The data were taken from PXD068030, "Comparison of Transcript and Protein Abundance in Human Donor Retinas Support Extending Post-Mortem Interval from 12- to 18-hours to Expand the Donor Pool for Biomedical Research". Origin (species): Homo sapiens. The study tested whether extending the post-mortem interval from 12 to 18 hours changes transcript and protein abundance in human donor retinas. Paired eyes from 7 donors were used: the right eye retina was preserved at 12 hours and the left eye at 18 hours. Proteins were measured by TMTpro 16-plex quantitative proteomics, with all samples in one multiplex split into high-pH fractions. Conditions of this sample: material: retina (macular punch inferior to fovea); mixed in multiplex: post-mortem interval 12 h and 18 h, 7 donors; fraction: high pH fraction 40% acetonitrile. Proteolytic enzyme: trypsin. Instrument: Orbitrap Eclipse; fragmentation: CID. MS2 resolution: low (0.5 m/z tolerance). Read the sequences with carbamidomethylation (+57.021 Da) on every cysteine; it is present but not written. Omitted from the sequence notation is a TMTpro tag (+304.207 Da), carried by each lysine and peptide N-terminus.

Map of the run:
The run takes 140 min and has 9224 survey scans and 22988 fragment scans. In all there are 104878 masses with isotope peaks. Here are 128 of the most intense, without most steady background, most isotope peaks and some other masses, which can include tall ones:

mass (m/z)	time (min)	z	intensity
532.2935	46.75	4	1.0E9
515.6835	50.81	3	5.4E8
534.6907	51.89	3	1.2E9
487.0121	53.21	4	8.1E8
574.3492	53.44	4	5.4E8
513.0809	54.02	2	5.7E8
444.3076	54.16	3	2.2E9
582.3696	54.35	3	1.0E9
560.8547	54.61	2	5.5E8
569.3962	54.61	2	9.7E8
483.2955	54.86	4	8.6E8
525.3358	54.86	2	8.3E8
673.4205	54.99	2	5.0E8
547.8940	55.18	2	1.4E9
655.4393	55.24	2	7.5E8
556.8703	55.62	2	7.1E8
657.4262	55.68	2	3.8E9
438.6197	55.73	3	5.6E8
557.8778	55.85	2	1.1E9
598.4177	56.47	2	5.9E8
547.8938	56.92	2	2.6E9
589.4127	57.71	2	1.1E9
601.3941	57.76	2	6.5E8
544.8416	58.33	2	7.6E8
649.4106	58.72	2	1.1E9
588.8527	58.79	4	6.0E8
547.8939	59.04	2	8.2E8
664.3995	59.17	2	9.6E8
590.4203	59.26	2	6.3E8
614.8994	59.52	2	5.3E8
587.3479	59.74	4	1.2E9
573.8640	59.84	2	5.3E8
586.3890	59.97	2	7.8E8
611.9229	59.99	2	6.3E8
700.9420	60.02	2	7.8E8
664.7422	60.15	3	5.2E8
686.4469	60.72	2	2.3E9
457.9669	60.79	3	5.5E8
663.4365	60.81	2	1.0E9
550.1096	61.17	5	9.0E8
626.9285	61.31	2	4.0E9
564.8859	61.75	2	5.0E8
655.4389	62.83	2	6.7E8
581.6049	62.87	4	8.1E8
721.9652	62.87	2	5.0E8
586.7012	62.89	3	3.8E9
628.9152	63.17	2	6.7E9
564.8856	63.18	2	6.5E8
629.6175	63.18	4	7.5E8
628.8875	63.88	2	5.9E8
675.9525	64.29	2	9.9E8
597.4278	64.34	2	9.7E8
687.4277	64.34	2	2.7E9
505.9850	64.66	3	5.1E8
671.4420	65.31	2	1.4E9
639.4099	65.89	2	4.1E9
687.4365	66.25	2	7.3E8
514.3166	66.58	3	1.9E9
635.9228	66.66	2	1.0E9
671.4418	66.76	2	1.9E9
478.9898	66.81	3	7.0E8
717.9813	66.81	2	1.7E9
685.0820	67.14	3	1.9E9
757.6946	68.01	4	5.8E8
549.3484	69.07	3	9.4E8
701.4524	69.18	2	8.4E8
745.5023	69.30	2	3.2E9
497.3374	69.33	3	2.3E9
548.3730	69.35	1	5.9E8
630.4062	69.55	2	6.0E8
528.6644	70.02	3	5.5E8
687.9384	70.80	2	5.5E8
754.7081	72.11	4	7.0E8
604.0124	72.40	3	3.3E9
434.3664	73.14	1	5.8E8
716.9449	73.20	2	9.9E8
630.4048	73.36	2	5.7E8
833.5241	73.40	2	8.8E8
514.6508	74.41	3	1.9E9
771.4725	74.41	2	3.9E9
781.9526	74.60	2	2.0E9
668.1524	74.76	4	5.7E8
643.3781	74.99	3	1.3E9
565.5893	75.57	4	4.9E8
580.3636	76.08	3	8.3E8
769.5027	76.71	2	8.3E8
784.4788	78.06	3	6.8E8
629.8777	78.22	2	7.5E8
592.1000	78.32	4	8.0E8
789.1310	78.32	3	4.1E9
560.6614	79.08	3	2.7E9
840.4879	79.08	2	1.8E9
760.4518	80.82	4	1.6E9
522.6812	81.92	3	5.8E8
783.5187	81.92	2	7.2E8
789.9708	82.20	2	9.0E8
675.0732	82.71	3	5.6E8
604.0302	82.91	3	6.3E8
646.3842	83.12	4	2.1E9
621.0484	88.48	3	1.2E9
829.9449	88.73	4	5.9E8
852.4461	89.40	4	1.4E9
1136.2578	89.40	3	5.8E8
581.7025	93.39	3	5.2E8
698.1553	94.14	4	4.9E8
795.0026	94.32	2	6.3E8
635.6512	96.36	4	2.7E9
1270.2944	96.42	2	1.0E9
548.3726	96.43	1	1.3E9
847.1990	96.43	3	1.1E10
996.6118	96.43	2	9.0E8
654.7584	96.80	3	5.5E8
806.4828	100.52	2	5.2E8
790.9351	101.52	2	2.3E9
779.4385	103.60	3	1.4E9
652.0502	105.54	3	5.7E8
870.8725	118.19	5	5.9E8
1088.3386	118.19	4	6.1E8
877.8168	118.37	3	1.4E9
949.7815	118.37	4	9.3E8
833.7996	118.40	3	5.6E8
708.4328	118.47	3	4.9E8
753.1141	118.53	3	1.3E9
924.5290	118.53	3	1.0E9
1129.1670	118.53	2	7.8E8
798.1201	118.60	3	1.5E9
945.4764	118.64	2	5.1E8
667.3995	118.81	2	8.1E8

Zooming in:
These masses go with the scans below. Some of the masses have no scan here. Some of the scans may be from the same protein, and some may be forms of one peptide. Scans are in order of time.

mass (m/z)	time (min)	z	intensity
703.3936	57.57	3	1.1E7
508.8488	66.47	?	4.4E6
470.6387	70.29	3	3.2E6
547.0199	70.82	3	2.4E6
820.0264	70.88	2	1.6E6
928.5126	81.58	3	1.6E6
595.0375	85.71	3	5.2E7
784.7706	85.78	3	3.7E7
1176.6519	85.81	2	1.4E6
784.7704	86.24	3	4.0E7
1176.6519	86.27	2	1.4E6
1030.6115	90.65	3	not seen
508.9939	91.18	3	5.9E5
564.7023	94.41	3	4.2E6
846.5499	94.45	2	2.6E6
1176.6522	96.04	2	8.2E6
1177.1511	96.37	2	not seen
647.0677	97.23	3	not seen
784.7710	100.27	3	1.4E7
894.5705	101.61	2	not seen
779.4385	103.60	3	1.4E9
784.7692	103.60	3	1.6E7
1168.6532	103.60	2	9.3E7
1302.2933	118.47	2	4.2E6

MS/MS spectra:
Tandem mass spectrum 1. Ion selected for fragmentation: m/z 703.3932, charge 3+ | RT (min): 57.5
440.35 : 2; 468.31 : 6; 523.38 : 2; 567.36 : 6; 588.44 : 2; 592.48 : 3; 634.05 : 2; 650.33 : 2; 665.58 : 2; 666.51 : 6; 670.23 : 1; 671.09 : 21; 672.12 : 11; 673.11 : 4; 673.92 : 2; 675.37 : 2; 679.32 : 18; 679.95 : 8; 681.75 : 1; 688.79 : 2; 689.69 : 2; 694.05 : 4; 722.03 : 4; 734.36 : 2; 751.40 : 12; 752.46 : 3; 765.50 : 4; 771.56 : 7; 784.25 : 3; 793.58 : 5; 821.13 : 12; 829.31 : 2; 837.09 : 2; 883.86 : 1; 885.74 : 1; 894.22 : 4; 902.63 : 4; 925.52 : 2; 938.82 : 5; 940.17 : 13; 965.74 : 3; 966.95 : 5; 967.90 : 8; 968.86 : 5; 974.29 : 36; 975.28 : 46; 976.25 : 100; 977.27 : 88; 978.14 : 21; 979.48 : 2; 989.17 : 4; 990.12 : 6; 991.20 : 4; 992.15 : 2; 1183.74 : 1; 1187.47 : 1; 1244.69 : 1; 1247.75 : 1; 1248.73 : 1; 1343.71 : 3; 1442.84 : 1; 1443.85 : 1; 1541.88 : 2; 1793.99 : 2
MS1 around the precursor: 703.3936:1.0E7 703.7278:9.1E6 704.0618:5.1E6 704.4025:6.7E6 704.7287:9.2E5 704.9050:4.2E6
Peptide: YVVVCKPMSNFR
How sure: 99%
Source protein: Rhodopsin (RHO, P08100)
Explained peaks:
523.38	y4
751.40	y6
1183.74	y7
592.48	y7^2+
1343.71	y8
1442.84	y9
722.03	y9^2+
1541.88	y10
771.56	y10^2+
821.13	y11^2+
468.31	b1
567.36	b2
666.51	b3
765.50	b4
925.52	b5
679.32	b6^2+
793.58	b8^2+
894.22	b10^2+
734.36	y6-NH3
752.46	y6 isotope
1443.85	y9 isotope

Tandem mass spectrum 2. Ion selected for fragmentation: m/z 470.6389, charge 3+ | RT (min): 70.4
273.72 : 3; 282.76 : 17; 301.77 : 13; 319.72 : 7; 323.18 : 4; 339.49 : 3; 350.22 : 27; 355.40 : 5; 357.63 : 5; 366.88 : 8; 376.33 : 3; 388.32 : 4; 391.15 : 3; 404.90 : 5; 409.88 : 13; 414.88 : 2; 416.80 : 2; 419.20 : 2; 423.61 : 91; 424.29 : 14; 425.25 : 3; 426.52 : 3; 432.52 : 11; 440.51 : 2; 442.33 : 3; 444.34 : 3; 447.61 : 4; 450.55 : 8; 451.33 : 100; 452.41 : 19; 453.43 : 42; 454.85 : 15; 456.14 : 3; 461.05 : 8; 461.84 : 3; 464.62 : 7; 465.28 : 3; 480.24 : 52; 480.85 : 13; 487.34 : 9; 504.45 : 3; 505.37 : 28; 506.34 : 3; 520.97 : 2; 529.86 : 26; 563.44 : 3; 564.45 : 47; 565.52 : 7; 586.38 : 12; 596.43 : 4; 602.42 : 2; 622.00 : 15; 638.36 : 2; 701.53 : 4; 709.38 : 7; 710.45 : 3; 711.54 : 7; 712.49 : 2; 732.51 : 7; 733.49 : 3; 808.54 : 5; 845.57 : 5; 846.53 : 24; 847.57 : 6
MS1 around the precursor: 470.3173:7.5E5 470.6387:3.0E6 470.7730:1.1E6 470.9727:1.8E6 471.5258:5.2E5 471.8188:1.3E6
Peptide: TVNNLLK
How sure: 60%
Alternative assignments: anything else, probability 40%
Explained peaks:
451.33	y1
564.45	y2
282.76	y2^2+
453.43	y5^2+
505.37	b2
846.53	b5
423.61	b5^2+
480.24	b6^2+
487.34	b2-H2O
452.41	y1 isotope
506.34	b2 isotope
565.52	y2 isotope
847.57	b5 isotope

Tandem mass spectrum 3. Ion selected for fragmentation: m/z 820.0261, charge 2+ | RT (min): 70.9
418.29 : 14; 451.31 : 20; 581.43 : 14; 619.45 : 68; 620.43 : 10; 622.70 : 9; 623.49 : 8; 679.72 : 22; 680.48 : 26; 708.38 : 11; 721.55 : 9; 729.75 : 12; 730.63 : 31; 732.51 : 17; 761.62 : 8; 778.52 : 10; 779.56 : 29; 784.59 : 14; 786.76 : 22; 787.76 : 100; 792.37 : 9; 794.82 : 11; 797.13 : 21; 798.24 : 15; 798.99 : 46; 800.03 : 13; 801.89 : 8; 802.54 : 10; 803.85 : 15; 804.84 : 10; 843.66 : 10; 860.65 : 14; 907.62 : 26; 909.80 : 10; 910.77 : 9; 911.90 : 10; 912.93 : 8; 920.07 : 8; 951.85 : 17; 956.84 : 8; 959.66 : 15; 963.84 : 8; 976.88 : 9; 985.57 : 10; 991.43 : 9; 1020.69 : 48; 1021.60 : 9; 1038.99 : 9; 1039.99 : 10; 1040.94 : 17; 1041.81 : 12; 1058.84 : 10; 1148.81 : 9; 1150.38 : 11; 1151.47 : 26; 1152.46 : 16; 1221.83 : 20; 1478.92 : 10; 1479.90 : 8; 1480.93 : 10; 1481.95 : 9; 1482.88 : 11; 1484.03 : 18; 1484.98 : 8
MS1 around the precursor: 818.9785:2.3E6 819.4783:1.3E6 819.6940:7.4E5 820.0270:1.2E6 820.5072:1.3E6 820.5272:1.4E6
Peptide: IYVVQLPAK
How sure: 99%
Source protein: Neural cell adhesion molecule L1 (L1CAM, P32004)
Explained peaks:
451.31	y1
619.45	y3
732.51	y4
860.65	y5
959.66	y6
1058.84	y7
1221.83	y8
418.29	b1
581.43	b2
680.48	b3
779.56	b4
907.62	b5
1020.69	b6
761.62	b4-H2O
620.43	y3 isotope
1021.60	b6 isotope

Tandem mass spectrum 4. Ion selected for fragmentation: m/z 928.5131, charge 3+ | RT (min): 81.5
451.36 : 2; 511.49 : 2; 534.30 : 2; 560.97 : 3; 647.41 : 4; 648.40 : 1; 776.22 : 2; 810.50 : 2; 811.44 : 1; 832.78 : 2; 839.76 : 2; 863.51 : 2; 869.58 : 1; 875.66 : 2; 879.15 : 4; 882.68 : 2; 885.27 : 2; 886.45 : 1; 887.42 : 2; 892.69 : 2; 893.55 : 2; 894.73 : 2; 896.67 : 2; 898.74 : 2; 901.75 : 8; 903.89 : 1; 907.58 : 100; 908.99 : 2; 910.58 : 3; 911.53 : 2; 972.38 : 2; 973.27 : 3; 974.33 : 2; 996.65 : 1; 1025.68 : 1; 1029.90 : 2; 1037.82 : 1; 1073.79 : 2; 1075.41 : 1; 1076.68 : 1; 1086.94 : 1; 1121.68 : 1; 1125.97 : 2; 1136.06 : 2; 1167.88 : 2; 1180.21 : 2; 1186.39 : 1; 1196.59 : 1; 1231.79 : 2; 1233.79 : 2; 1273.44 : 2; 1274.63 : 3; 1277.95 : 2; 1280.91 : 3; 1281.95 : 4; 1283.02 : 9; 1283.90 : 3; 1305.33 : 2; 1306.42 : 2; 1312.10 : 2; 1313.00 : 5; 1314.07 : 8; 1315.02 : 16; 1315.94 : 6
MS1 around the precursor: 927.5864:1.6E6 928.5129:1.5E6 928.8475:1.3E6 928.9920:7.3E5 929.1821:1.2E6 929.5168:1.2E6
Peptide: SAAIYNPVIYIM[Oxidation]MNKQFR
How sure: 50%
Alternative assignments: SAAIYNPVIYIMM[Oxidation]NKQFR, probability 45%
Localization is not certain.
Source protein: Rhodopsin (RHO, P08100)
Explained peaks, assuming the first:
882.68	y4
1274.63	y7
647.41	b4
810.50	b5
1305.33	b17^2+
907.58	b6-NH3
648.40	b4 isotope
811.44	b5 isotope

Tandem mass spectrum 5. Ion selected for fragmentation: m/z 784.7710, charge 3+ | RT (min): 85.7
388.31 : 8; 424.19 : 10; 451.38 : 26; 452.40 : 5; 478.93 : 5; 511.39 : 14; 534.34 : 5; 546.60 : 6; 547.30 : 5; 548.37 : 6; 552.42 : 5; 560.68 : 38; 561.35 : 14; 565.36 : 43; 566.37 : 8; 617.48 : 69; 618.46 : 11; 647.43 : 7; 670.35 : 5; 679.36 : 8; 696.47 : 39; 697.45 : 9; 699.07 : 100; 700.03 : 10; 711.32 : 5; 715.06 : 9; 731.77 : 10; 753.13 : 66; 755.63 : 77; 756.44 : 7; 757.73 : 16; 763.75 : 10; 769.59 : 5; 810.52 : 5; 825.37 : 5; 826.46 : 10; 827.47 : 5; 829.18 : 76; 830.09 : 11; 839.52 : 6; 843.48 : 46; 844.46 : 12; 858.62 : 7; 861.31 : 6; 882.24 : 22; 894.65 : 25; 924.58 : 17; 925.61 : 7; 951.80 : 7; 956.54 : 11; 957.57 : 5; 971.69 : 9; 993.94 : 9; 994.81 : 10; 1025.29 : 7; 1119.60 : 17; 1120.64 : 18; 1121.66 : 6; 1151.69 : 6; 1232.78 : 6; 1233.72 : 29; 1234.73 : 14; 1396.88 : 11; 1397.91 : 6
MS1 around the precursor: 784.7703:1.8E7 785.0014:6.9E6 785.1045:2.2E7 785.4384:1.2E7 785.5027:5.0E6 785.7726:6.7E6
Peptide: SAAIYNPVIYIM[Oxidation]MNK
How sure: 99%
Source protein: Rhodopsin (RHO, P08100)
Explained peaks:
451.38	y1
565.36	y2
696.47	y3
843.48	y4
956.54	y5
478.93	y5^2+
1119.60	y6
1232.78	y7
715.06	y9^2+
534.34	b3
647.43	b4
810.52	b5
924.58	b6
511.39	b7^2+
1120.64	b8
1233.72	b9
617.48	b9^2+
1396.88	b10
699.07	b10^2+
755.63	b11^2+
829.18	b12^2+
894.65	b13^2+
547.30	y2-H2O
548.37	y2-NH3
679.36	y3-NH3
825.37	y4-H2O
826.46	y4-NH3
560.68	b8^2+ or y6^2+
452.40	y1 isotope
566.37	y2 isotope
697.45	y3 isotope
827.47	y4-NH3 isotope
844.46	y4 isotope
925.61	b6 isotope
957.57	y5 isotope
1121.66	b8 isotope
1234.73	b9 isotope
1397.91	b10 isotope

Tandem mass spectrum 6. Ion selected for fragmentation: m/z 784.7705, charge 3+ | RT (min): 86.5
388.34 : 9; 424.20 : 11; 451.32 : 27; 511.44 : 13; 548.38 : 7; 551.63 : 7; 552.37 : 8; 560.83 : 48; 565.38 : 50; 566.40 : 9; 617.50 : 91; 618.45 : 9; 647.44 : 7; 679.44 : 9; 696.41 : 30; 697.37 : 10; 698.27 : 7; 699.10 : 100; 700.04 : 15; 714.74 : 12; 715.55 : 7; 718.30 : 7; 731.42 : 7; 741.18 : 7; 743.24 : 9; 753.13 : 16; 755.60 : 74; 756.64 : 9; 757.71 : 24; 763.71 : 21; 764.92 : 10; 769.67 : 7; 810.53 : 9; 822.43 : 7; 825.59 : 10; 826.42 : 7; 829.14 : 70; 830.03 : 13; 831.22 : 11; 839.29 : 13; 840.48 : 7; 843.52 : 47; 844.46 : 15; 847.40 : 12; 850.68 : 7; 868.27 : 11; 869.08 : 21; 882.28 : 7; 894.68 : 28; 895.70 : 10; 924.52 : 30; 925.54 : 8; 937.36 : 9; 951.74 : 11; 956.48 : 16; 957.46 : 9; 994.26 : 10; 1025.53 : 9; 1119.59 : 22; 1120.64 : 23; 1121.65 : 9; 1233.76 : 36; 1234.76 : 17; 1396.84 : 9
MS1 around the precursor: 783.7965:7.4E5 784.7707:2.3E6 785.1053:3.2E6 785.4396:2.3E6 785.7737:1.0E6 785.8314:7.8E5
The same precursor as scan 5. The peaks in common include scan 5's b12^2+, b13^2+, y1, y2, y3, y4, y5 and y6.
Peptide: SAAIYNPVIYIM[Oxidation]MNK
How sure: 99%
Source protein: Rhodopsin (RHO, P08100)
Explained peaks:
451.32	y1
565.38	y2
696.41	y3
843.52	y4
956.48	y5
1119.59	y6
647.44	b4
810.53	b5
924.52	b6
511.44	b7^2+
1120.64	b8
560.83	b8^2+
1233.76	b9
617.50	b9^2+
1396.84	b10
699.10	b10^2+
755.60	b11^2+
829.14	b12^2+
894.68	b13^2+
951.74	b14^2+
548.38	y2-NH3
679.44	y3-NH3
566.40	y2 isotope
697.37	y3 isotope
844.46	y4 isotope
925.54	b6 isotope
957.46	y5 isotope
1121.65	b8 isotope
1234.76	b9 isotope

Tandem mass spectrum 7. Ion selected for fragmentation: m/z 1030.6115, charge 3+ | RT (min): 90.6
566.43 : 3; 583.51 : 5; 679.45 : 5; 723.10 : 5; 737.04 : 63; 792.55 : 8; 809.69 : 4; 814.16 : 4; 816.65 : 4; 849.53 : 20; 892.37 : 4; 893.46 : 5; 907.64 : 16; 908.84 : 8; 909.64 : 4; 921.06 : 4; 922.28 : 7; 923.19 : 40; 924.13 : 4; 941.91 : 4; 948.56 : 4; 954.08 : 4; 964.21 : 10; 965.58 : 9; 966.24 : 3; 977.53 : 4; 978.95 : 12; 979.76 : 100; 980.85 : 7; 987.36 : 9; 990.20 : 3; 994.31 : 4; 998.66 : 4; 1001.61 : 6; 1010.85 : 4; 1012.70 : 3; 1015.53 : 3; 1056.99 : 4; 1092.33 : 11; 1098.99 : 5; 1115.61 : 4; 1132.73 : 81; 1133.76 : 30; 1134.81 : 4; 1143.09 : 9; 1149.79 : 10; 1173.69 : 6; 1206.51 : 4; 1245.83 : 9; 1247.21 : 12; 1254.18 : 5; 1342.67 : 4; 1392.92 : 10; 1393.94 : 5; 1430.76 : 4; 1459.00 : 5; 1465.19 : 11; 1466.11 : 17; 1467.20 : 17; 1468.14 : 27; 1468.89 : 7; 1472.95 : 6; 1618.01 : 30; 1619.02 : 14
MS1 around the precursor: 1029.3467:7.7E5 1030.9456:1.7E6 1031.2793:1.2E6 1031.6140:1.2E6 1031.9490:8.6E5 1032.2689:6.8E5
Peptide: TCLITFKPGAFIPGAPVQPVVLR
How sure: 99%
Source protein: Lysophosphatidylcholine acyltransferase 1 (LPCAT1, Q8NF37)
Explained peaks:
583.51	y5
907.64	y8
1132.73	y11
1245.83	y12
1392.92	y13
1618.01	y16
809.69	y16^2+
1149.79	y19^2+
1206.51	y20^2+
679.45	b3
792.55	b4
893.46	b5
1472.95	b7
737.04	b7^2+
814.16	b9^2+
849.53	b10^2+
923.19	b11^2+
979.76	b12^2+
1092.33	b15^2+
908.84	y8 isotope
1133.76	y11 isotope
1393.94	y13 isotope
1619.02	y16 isotope

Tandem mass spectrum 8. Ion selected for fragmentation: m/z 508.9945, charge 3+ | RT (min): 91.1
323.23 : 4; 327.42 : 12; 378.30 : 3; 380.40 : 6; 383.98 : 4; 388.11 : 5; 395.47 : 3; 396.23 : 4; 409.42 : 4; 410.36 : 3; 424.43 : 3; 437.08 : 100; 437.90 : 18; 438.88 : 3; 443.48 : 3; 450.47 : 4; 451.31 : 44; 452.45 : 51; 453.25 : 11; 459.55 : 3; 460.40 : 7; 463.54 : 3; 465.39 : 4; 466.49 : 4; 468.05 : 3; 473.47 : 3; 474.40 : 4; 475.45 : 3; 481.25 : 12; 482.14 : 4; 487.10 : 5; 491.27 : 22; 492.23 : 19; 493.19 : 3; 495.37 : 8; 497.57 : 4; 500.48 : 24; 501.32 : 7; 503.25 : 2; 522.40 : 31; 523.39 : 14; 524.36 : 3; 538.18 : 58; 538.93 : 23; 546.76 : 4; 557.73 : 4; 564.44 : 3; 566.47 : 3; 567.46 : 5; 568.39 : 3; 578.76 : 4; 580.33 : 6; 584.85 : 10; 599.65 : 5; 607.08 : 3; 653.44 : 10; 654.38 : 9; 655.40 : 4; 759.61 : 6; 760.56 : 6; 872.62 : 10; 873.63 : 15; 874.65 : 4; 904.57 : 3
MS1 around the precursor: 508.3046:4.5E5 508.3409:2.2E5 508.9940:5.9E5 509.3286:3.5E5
Peptide: none found

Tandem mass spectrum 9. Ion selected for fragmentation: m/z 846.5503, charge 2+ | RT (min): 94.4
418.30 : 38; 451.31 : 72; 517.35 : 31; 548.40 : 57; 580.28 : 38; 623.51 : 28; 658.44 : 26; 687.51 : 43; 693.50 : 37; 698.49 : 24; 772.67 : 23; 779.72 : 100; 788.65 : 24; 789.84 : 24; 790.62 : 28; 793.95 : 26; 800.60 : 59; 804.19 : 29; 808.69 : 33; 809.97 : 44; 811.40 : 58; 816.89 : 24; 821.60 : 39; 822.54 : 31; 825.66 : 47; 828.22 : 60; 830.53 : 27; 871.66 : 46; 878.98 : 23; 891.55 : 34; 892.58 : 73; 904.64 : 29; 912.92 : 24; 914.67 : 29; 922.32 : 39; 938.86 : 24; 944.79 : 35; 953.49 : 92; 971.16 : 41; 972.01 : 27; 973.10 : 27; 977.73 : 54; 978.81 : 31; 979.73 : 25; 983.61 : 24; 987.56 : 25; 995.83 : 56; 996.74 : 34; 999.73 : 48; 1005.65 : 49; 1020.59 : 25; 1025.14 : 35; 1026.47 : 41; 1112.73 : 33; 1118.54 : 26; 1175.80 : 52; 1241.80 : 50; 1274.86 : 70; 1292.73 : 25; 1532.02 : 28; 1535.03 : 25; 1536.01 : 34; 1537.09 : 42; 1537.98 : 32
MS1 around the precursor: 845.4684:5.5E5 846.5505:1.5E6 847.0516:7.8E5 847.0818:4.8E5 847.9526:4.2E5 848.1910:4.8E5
Peptide: IVGLLAQLEK
How sure: 99%
Source protein: Cytosolic carboxypeptidase 1 (AGTPBP1, Q9UPW5)
Explained peaks:
451.31	y1
580.28	y2
693.50	y3
821.60	y4
892.58	y5
1005.65	y6
1175.80	y8
1274.86	y9
418.30	b1
517.35	b2
687.51	b4
800.60	b5
871.66	b6
999.73	b7
1112.73	b8
1241.80	b9
987.56	y6-H2O

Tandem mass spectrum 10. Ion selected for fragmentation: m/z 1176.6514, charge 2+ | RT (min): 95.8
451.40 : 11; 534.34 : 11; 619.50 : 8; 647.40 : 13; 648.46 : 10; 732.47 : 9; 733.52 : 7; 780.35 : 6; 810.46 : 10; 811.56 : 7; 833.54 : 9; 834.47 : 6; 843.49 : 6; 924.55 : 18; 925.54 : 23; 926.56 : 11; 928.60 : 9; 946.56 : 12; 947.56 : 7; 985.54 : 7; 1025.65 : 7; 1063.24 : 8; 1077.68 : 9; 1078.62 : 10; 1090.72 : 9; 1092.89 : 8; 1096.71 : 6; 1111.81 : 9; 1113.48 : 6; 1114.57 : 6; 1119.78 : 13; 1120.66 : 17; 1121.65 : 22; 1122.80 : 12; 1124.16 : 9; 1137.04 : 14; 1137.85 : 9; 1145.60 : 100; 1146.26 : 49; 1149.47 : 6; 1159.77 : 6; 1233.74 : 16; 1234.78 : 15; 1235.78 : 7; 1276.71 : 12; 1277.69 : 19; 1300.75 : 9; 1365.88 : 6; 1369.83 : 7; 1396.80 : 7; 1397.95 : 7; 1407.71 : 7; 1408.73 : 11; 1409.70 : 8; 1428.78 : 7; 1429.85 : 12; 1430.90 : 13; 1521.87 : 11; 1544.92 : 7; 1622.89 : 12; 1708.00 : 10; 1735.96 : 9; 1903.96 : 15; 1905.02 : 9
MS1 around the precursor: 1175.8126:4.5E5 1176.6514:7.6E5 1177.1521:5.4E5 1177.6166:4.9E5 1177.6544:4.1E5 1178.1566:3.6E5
Peptide: SAAIYNPVIYIMM[Oxidation]NK
How sure: 50%
Alternative assignments: SAAIYNPVIYIM[Oxidation]MNK, probability 40%
Localization is not certain.
Source protein: Rhodopsin (RHO, P08100)
Explained peaks, assuming the first:
451.40	y1
843.49	y4
1119.78	y6
1428.78	y9
534.34	b3
647.40	b4
810.46	b5
924.55	b6
1120.66	b8
1233.74	b9
1396.80	b10
1622.89	b12-H2O
619.50	a4
1234.78	b9 isotope
1397.95	b10 isotope

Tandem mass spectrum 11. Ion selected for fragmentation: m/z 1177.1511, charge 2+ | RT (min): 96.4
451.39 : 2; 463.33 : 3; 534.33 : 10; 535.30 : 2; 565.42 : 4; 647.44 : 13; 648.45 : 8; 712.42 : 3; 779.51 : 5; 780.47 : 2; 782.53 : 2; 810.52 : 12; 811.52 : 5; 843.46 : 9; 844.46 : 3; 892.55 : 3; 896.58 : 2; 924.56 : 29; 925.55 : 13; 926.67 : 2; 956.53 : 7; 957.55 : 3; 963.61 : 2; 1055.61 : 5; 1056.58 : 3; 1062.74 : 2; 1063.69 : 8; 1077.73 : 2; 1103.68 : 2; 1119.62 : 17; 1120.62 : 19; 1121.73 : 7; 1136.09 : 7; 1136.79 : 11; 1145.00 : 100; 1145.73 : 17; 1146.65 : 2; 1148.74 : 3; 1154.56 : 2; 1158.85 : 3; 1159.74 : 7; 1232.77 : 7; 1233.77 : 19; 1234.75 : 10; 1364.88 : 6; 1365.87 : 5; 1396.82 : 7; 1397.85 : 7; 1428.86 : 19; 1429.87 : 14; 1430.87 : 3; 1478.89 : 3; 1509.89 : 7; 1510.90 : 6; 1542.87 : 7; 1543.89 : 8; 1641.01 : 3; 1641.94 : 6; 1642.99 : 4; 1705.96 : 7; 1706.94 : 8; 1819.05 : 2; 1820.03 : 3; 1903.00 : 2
Peptide: SAAIYNPVIYIMM[Oxidation]NK with an M+1 precursor
How sure: 90%
Alternative assignments: SAAIYN[Deamidated]PVIYIMM[Oxidation]NK, probability 5%
Deamidation and a 13C precursor both add about 1 Da.
Source protein: Rhodopsin (RHO, P08100)
Explained peaks, assuming the first:
451.39	y1
565.42	y2
712.42	y3
843.46	y4
956.53	y5
1119.62	y6
1232.77	y7
1428.86	y9
1542.87	y10
1705.96	y11
1819.05	y12
463.33	b2
534.33	b3
647.44	b4
810.52	b5
924.56	b6
1120.62	b8
1233.77	b9
1396.82	b10
1509.89	b11
1641.01	b12
1103.68	b8-NH3
782.53	a5
896.58	a6
535.30	b3 isotope
811.52	b5 isotope
844.46	y4 isotope
925.55	b6 isotope
957.55	y5 isotope
1121.73	b8 isotope
1234.75	b9 isotope
1397.85	b10 isotope
1429.87	y9 isotope
1510.90	b11 isotope
1543.89	y10 isotope
1706.94	y11 isotope

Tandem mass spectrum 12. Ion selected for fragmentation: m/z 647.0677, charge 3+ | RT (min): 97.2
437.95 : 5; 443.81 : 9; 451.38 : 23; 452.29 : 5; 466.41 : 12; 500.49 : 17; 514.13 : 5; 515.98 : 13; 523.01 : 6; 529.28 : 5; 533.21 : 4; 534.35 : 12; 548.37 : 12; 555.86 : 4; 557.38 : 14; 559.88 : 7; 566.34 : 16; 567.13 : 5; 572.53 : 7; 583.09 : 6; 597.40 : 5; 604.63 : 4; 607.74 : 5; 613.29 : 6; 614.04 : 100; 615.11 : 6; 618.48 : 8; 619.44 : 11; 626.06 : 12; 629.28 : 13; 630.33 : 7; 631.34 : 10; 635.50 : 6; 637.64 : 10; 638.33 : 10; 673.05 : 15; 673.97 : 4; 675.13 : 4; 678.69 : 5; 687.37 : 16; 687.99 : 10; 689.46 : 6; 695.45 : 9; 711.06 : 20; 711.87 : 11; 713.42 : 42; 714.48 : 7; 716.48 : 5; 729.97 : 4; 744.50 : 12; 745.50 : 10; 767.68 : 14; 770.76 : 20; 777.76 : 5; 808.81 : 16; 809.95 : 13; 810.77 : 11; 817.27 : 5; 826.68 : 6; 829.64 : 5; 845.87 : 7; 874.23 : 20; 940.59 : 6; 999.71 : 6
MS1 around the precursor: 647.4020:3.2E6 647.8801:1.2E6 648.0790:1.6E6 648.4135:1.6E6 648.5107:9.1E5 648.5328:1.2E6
Peptide: VAQILGINIFDK
How sure: 99%
Source protein: Zinc finger protein 318 (ZNF318, Q5VUA4)
Explained peaks:
451.38	y1
566.34	y2
713.42	y3
940.59	y5
555.86	y7^2+
716.48	b4
829.64	b5
443.81	b6^2+
999.71	b7
500.49	b7^2+
557.38	b8^2+
614.04	b9^2+
687.37	b10^2+
695.45	y3-H2O
548.37	y2-H2O or b8-H2O^2+
452.29	y1 isotope
714.48	y3 isotope

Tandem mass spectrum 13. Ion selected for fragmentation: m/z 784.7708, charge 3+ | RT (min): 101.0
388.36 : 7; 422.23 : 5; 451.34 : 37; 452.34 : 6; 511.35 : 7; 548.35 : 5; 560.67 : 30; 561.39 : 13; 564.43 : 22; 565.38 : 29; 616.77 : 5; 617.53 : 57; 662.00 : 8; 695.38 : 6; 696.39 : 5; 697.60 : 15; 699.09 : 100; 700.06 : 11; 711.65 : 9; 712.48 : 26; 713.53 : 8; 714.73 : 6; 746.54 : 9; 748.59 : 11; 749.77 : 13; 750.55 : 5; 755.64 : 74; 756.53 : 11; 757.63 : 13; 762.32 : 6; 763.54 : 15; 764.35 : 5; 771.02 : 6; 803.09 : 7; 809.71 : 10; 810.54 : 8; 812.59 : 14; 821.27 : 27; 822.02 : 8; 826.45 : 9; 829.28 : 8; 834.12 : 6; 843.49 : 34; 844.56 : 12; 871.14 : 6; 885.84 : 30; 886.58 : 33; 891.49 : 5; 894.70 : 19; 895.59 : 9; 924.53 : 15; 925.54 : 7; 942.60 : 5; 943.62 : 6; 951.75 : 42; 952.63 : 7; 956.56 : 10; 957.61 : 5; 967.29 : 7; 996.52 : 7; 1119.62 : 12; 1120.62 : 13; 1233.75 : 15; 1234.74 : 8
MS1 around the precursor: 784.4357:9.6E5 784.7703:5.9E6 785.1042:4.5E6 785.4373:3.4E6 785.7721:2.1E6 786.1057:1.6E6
Same precursor as scan 5, but 15 min later. A modification may sit on another residue here, which would move the fragments between the two sites. The peaks in common include scan 5's b10^2+, b11^2+, b13^2+, y1, y2, y4, y5 and y6.
Peptide: SAAIYNPVIYIMM[Oxidation]NK
How sure: 90%
Alternative assignments: SAAIYNPVIYIM[Oxidation]MNK, probability 10%
Localization is not certain.
Source protein: Rhodopsin (RHO, P08100)
Explained peaks, assuming the first:
451.34	y1
565.38	y2
712.48	y3
843.49	y4
422.23	y4^2+
956.56	y5
1119.62	y6
616.77	y7^2+
924.53	b6
511.35	b7^2+
1120.62	b8
1233.75	b9
617.53	b9^2+
699.09	b10^2+
755.64	b11^2+
821.27	b12^2+
894.70	b13^2+
951.75	b14^2+
548.35	y2-NH3
695.38	y3-NH3
826.45	y4-NH3
746.54	b11-H2O^2+
942.60	b14-H2O^2+
560.67	b8^2+ or y6^2+
452.34	y1 isotope
713.53	y3 isotope
844.56	y4 isotope
925.54	b6 isotope
957.61	y5 isotope
1234.74	b9 isotope

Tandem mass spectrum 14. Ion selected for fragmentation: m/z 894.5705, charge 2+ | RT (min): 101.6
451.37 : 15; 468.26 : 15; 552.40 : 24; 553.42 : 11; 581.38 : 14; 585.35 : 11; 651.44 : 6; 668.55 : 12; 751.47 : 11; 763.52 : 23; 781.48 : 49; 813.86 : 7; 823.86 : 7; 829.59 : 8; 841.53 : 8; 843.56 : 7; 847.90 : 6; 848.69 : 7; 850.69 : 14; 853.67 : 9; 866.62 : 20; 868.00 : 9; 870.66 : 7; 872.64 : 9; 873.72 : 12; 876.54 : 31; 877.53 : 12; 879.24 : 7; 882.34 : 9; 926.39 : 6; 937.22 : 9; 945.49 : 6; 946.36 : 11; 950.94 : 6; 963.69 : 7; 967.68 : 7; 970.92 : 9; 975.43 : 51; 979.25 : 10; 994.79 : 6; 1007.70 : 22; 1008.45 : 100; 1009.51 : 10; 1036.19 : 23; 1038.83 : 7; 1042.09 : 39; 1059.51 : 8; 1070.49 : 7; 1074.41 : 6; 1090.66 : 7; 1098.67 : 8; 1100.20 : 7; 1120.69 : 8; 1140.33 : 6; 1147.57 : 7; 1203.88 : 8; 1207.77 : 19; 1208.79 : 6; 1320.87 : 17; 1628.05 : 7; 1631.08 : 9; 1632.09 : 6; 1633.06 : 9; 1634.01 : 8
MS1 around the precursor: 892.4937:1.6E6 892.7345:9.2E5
Peptide: YISLLPVIPVTLR
How sure: 99%
Source protein: Sterol regulatory element-binding protein cleavage-activating protein (SCAP, Q12770)
Explained peaks:
585.35	y5
1007.70	y9
1120.69	y10
1207.77	y11
1320.87	y12
468.26	b1
581.38	b2
668.55	b3
781.48	b4
1090.66	b7
1203.88	b8
763.52	b4-H2O
876.54	b5-H2O
866.62	a5
963.69	a6
1208.79	y11 isotope

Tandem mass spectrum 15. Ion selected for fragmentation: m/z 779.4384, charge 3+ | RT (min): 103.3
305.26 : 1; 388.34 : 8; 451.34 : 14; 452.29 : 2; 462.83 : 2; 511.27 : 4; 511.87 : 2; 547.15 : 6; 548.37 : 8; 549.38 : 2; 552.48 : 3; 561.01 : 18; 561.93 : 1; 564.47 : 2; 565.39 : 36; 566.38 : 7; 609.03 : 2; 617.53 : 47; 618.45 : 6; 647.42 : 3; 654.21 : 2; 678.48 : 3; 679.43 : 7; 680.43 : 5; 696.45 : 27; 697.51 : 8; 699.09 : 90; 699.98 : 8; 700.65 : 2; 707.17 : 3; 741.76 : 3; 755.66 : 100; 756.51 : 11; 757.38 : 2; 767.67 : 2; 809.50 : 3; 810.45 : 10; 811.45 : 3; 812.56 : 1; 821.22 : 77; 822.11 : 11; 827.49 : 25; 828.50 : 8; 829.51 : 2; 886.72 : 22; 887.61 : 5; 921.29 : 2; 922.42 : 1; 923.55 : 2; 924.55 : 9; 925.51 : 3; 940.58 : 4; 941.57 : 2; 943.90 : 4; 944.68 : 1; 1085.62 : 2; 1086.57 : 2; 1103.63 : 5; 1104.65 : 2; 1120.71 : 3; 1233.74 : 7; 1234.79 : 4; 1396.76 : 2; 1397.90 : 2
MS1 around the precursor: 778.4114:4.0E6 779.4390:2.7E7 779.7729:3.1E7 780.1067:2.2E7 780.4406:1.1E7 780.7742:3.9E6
Compared with scan 6, this peptide measures about 16.00 Da lighter. Recurring here: that scan's b9, b9^2+, b10, b10^2+, b11^2+, y1, y2 and y3. Shifted by that mass, divided by the ion's charge: scan 6's b12^2+ to 821.22, b13^2+ to 886.72, y4 to 827.49, y5 to 940.58, y6 to 1103.63.
Peptide: SAAIYNPVIYIMMNK
How sure: 99%
Source protein: Rhodopsin (RHO, P08100)
Explained peaks:
451.34	y1
565.39	y2
696.45	y3
827.49	y4
940.58	y5
1103.63	y6
707.17	y9^2+
647.42	b4
810.45	b5
924.55	b6
511.27	b7^2+
1120.71	b8
561.01	b8^2+
1233.74	b9
617.53	b9^2+
1396.76	b10
699.09	b10^2+
755.66	b11^2+
821.22	b12^2+
886.72	b13^2+
548.37	y2-NH3
678.48	y3-H2O
679.43	y3-NH3
809.50	y4-H2O
452.29	y1 isotope
549.38	y2-NH3 isotope
566.38	y2 isotope
697.51	y3 isotope
811.45	b5 isotope
828.50	y4 isotope
925.51	b6 isotope
941.57	y5 isotope
1104.65	y6 isotope
1234.79	b9 isotope
1397.90	b10 isotope

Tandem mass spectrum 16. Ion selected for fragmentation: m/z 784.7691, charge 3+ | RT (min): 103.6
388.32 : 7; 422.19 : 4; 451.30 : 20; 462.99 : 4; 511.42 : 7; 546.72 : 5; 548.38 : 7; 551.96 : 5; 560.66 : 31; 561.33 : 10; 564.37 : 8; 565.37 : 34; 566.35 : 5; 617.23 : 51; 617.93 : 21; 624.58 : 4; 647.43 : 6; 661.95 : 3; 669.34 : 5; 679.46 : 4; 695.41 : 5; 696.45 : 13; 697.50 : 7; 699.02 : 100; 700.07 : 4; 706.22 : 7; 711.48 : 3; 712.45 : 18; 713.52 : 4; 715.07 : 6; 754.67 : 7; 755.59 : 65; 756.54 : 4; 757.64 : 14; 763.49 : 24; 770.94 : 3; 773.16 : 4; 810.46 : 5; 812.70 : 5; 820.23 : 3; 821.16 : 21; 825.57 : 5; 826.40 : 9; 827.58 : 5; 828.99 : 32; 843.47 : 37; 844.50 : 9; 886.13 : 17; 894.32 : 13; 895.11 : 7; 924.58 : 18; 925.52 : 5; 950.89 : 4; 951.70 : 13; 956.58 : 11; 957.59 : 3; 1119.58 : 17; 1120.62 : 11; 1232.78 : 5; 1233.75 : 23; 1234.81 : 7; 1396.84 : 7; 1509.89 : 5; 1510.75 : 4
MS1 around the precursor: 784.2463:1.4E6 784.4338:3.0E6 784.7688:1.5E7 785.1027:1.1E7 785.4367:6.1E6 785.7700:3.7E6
The same precursor as scan 6, but 17 min later. Recurring here: scan 6's b13^2+, b14^2+, y1, y2, y3, y4, y5 and y6.
Peptide: SAAIYNPVIYIM[Oxidation]MNK
How sure: 55%
Alternative assignments: SAAIYNPVIYIMM[Oxidation]NK, probability 40%
Localization is not certain.
Source protein: Rhodopsin (RHO, P08100)
Explained peaks, assuming the first:
451.30	y1
565.37	y2
696.45	y3
843.47	y4
956.58	y5
1119.58	y6
1232.78	y7
715.07	y9^2+
647.43	b4
810.46	b5
924.58	b6
511.42	b7^2+
1233.75	b9
1396.84	b10
699.02	b10^2+
1509.89	b11
755.59	b11^2+
828.99	b12^2+
894.32	b13^2+
951.70	b14^2+
548.38	y2-NH3
679.46	y3-NH3
826.40	y4-NH3
560.66	b8^2+ or y6^2+
617.23	y7^2+ or b9^2+
566.35	y2 isotope
697.50	y3 isotope
827.58	y4-NH3 isotope
844.50	y4 isotope
925.52	b6 isotope
957.59	y5 isotope
1234.81	b9 isotope
1510.75	b11 isotope

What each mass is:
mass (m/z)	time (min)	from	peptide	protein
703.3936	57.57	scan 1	YVVVCKPMSNFR	RHO
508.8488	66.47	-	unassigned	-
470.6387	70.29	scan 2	TVNNLLK (uncertain)	-
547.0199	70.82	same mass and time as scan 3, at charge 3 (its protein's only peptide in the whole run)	IYVVQLPAK	L1CAM (rests on one peptide)
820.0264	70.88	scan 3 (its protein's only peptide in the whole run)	IYVVQLPAK	L1CAM (rests on one peptide)
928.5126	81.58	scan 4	SAAIYNPVIYIM[Oxidation]MNKQFR (site uncertain)	RHO
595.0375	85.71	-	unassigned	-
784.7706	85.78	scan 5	SAAIYNPVIYIM[Oxidation]MNK	RHO
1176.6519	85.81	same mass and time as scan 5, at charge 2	SAAIYNPVIYIM[Oxidation]MNK	RHO
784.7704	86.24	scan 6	SAAIYNPVIYIM[Oxidation]MNK	RHO
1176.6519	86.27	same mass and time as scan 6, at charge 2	SAAIYNPVIYIM[Oxidation]MNK	RHO
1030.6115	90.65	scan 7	TCLITFKPGAFIPGAPVQPVVLR	LPCAT1
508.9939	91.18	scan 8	unassigned	-
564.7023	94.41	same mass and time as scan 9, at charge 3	IVGLLAQLEK	AGTPBP1
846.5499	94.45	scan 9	IVGLLAQLEK	AGTPBP1
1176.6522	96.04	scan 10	SAAIYNPVIYIMM[Oxidation]NK (site uncertain)	RHO
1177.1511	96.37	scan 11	SAAIYNPVIYIMM[Oxidation]NK with an M+1 precursor	RHO
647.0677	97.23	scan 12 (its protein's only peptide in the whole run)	VAQILGINIFDK	ZNF318 (rests on one peptide)
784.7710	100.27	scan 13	SAAIYNPVIYIMM[Oxidation]NK (site uncertain)	RHO
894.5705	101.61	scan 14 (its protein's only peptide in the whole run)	YISLLPVIPVTLR	SCAP (rests on one peptide)
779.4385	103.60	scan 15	SAAIYNPVIYIMMNK	RHO
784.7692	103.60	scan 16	SAAIYNPVIYIM[Oxidation]MNK (site uncertain)	RHO
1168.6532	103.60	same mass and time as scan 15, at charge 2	SAAIYNPVIYIMMNK	RHO
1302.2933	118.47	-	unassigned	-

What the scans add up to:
- Scans 1, 4, 5, 6, 10, 11, 13, 15 and 16: 3 peptides of Rhodopsin (RHO, P08100). These scans cover residues 136-147 and 297-314 of its 348 residues.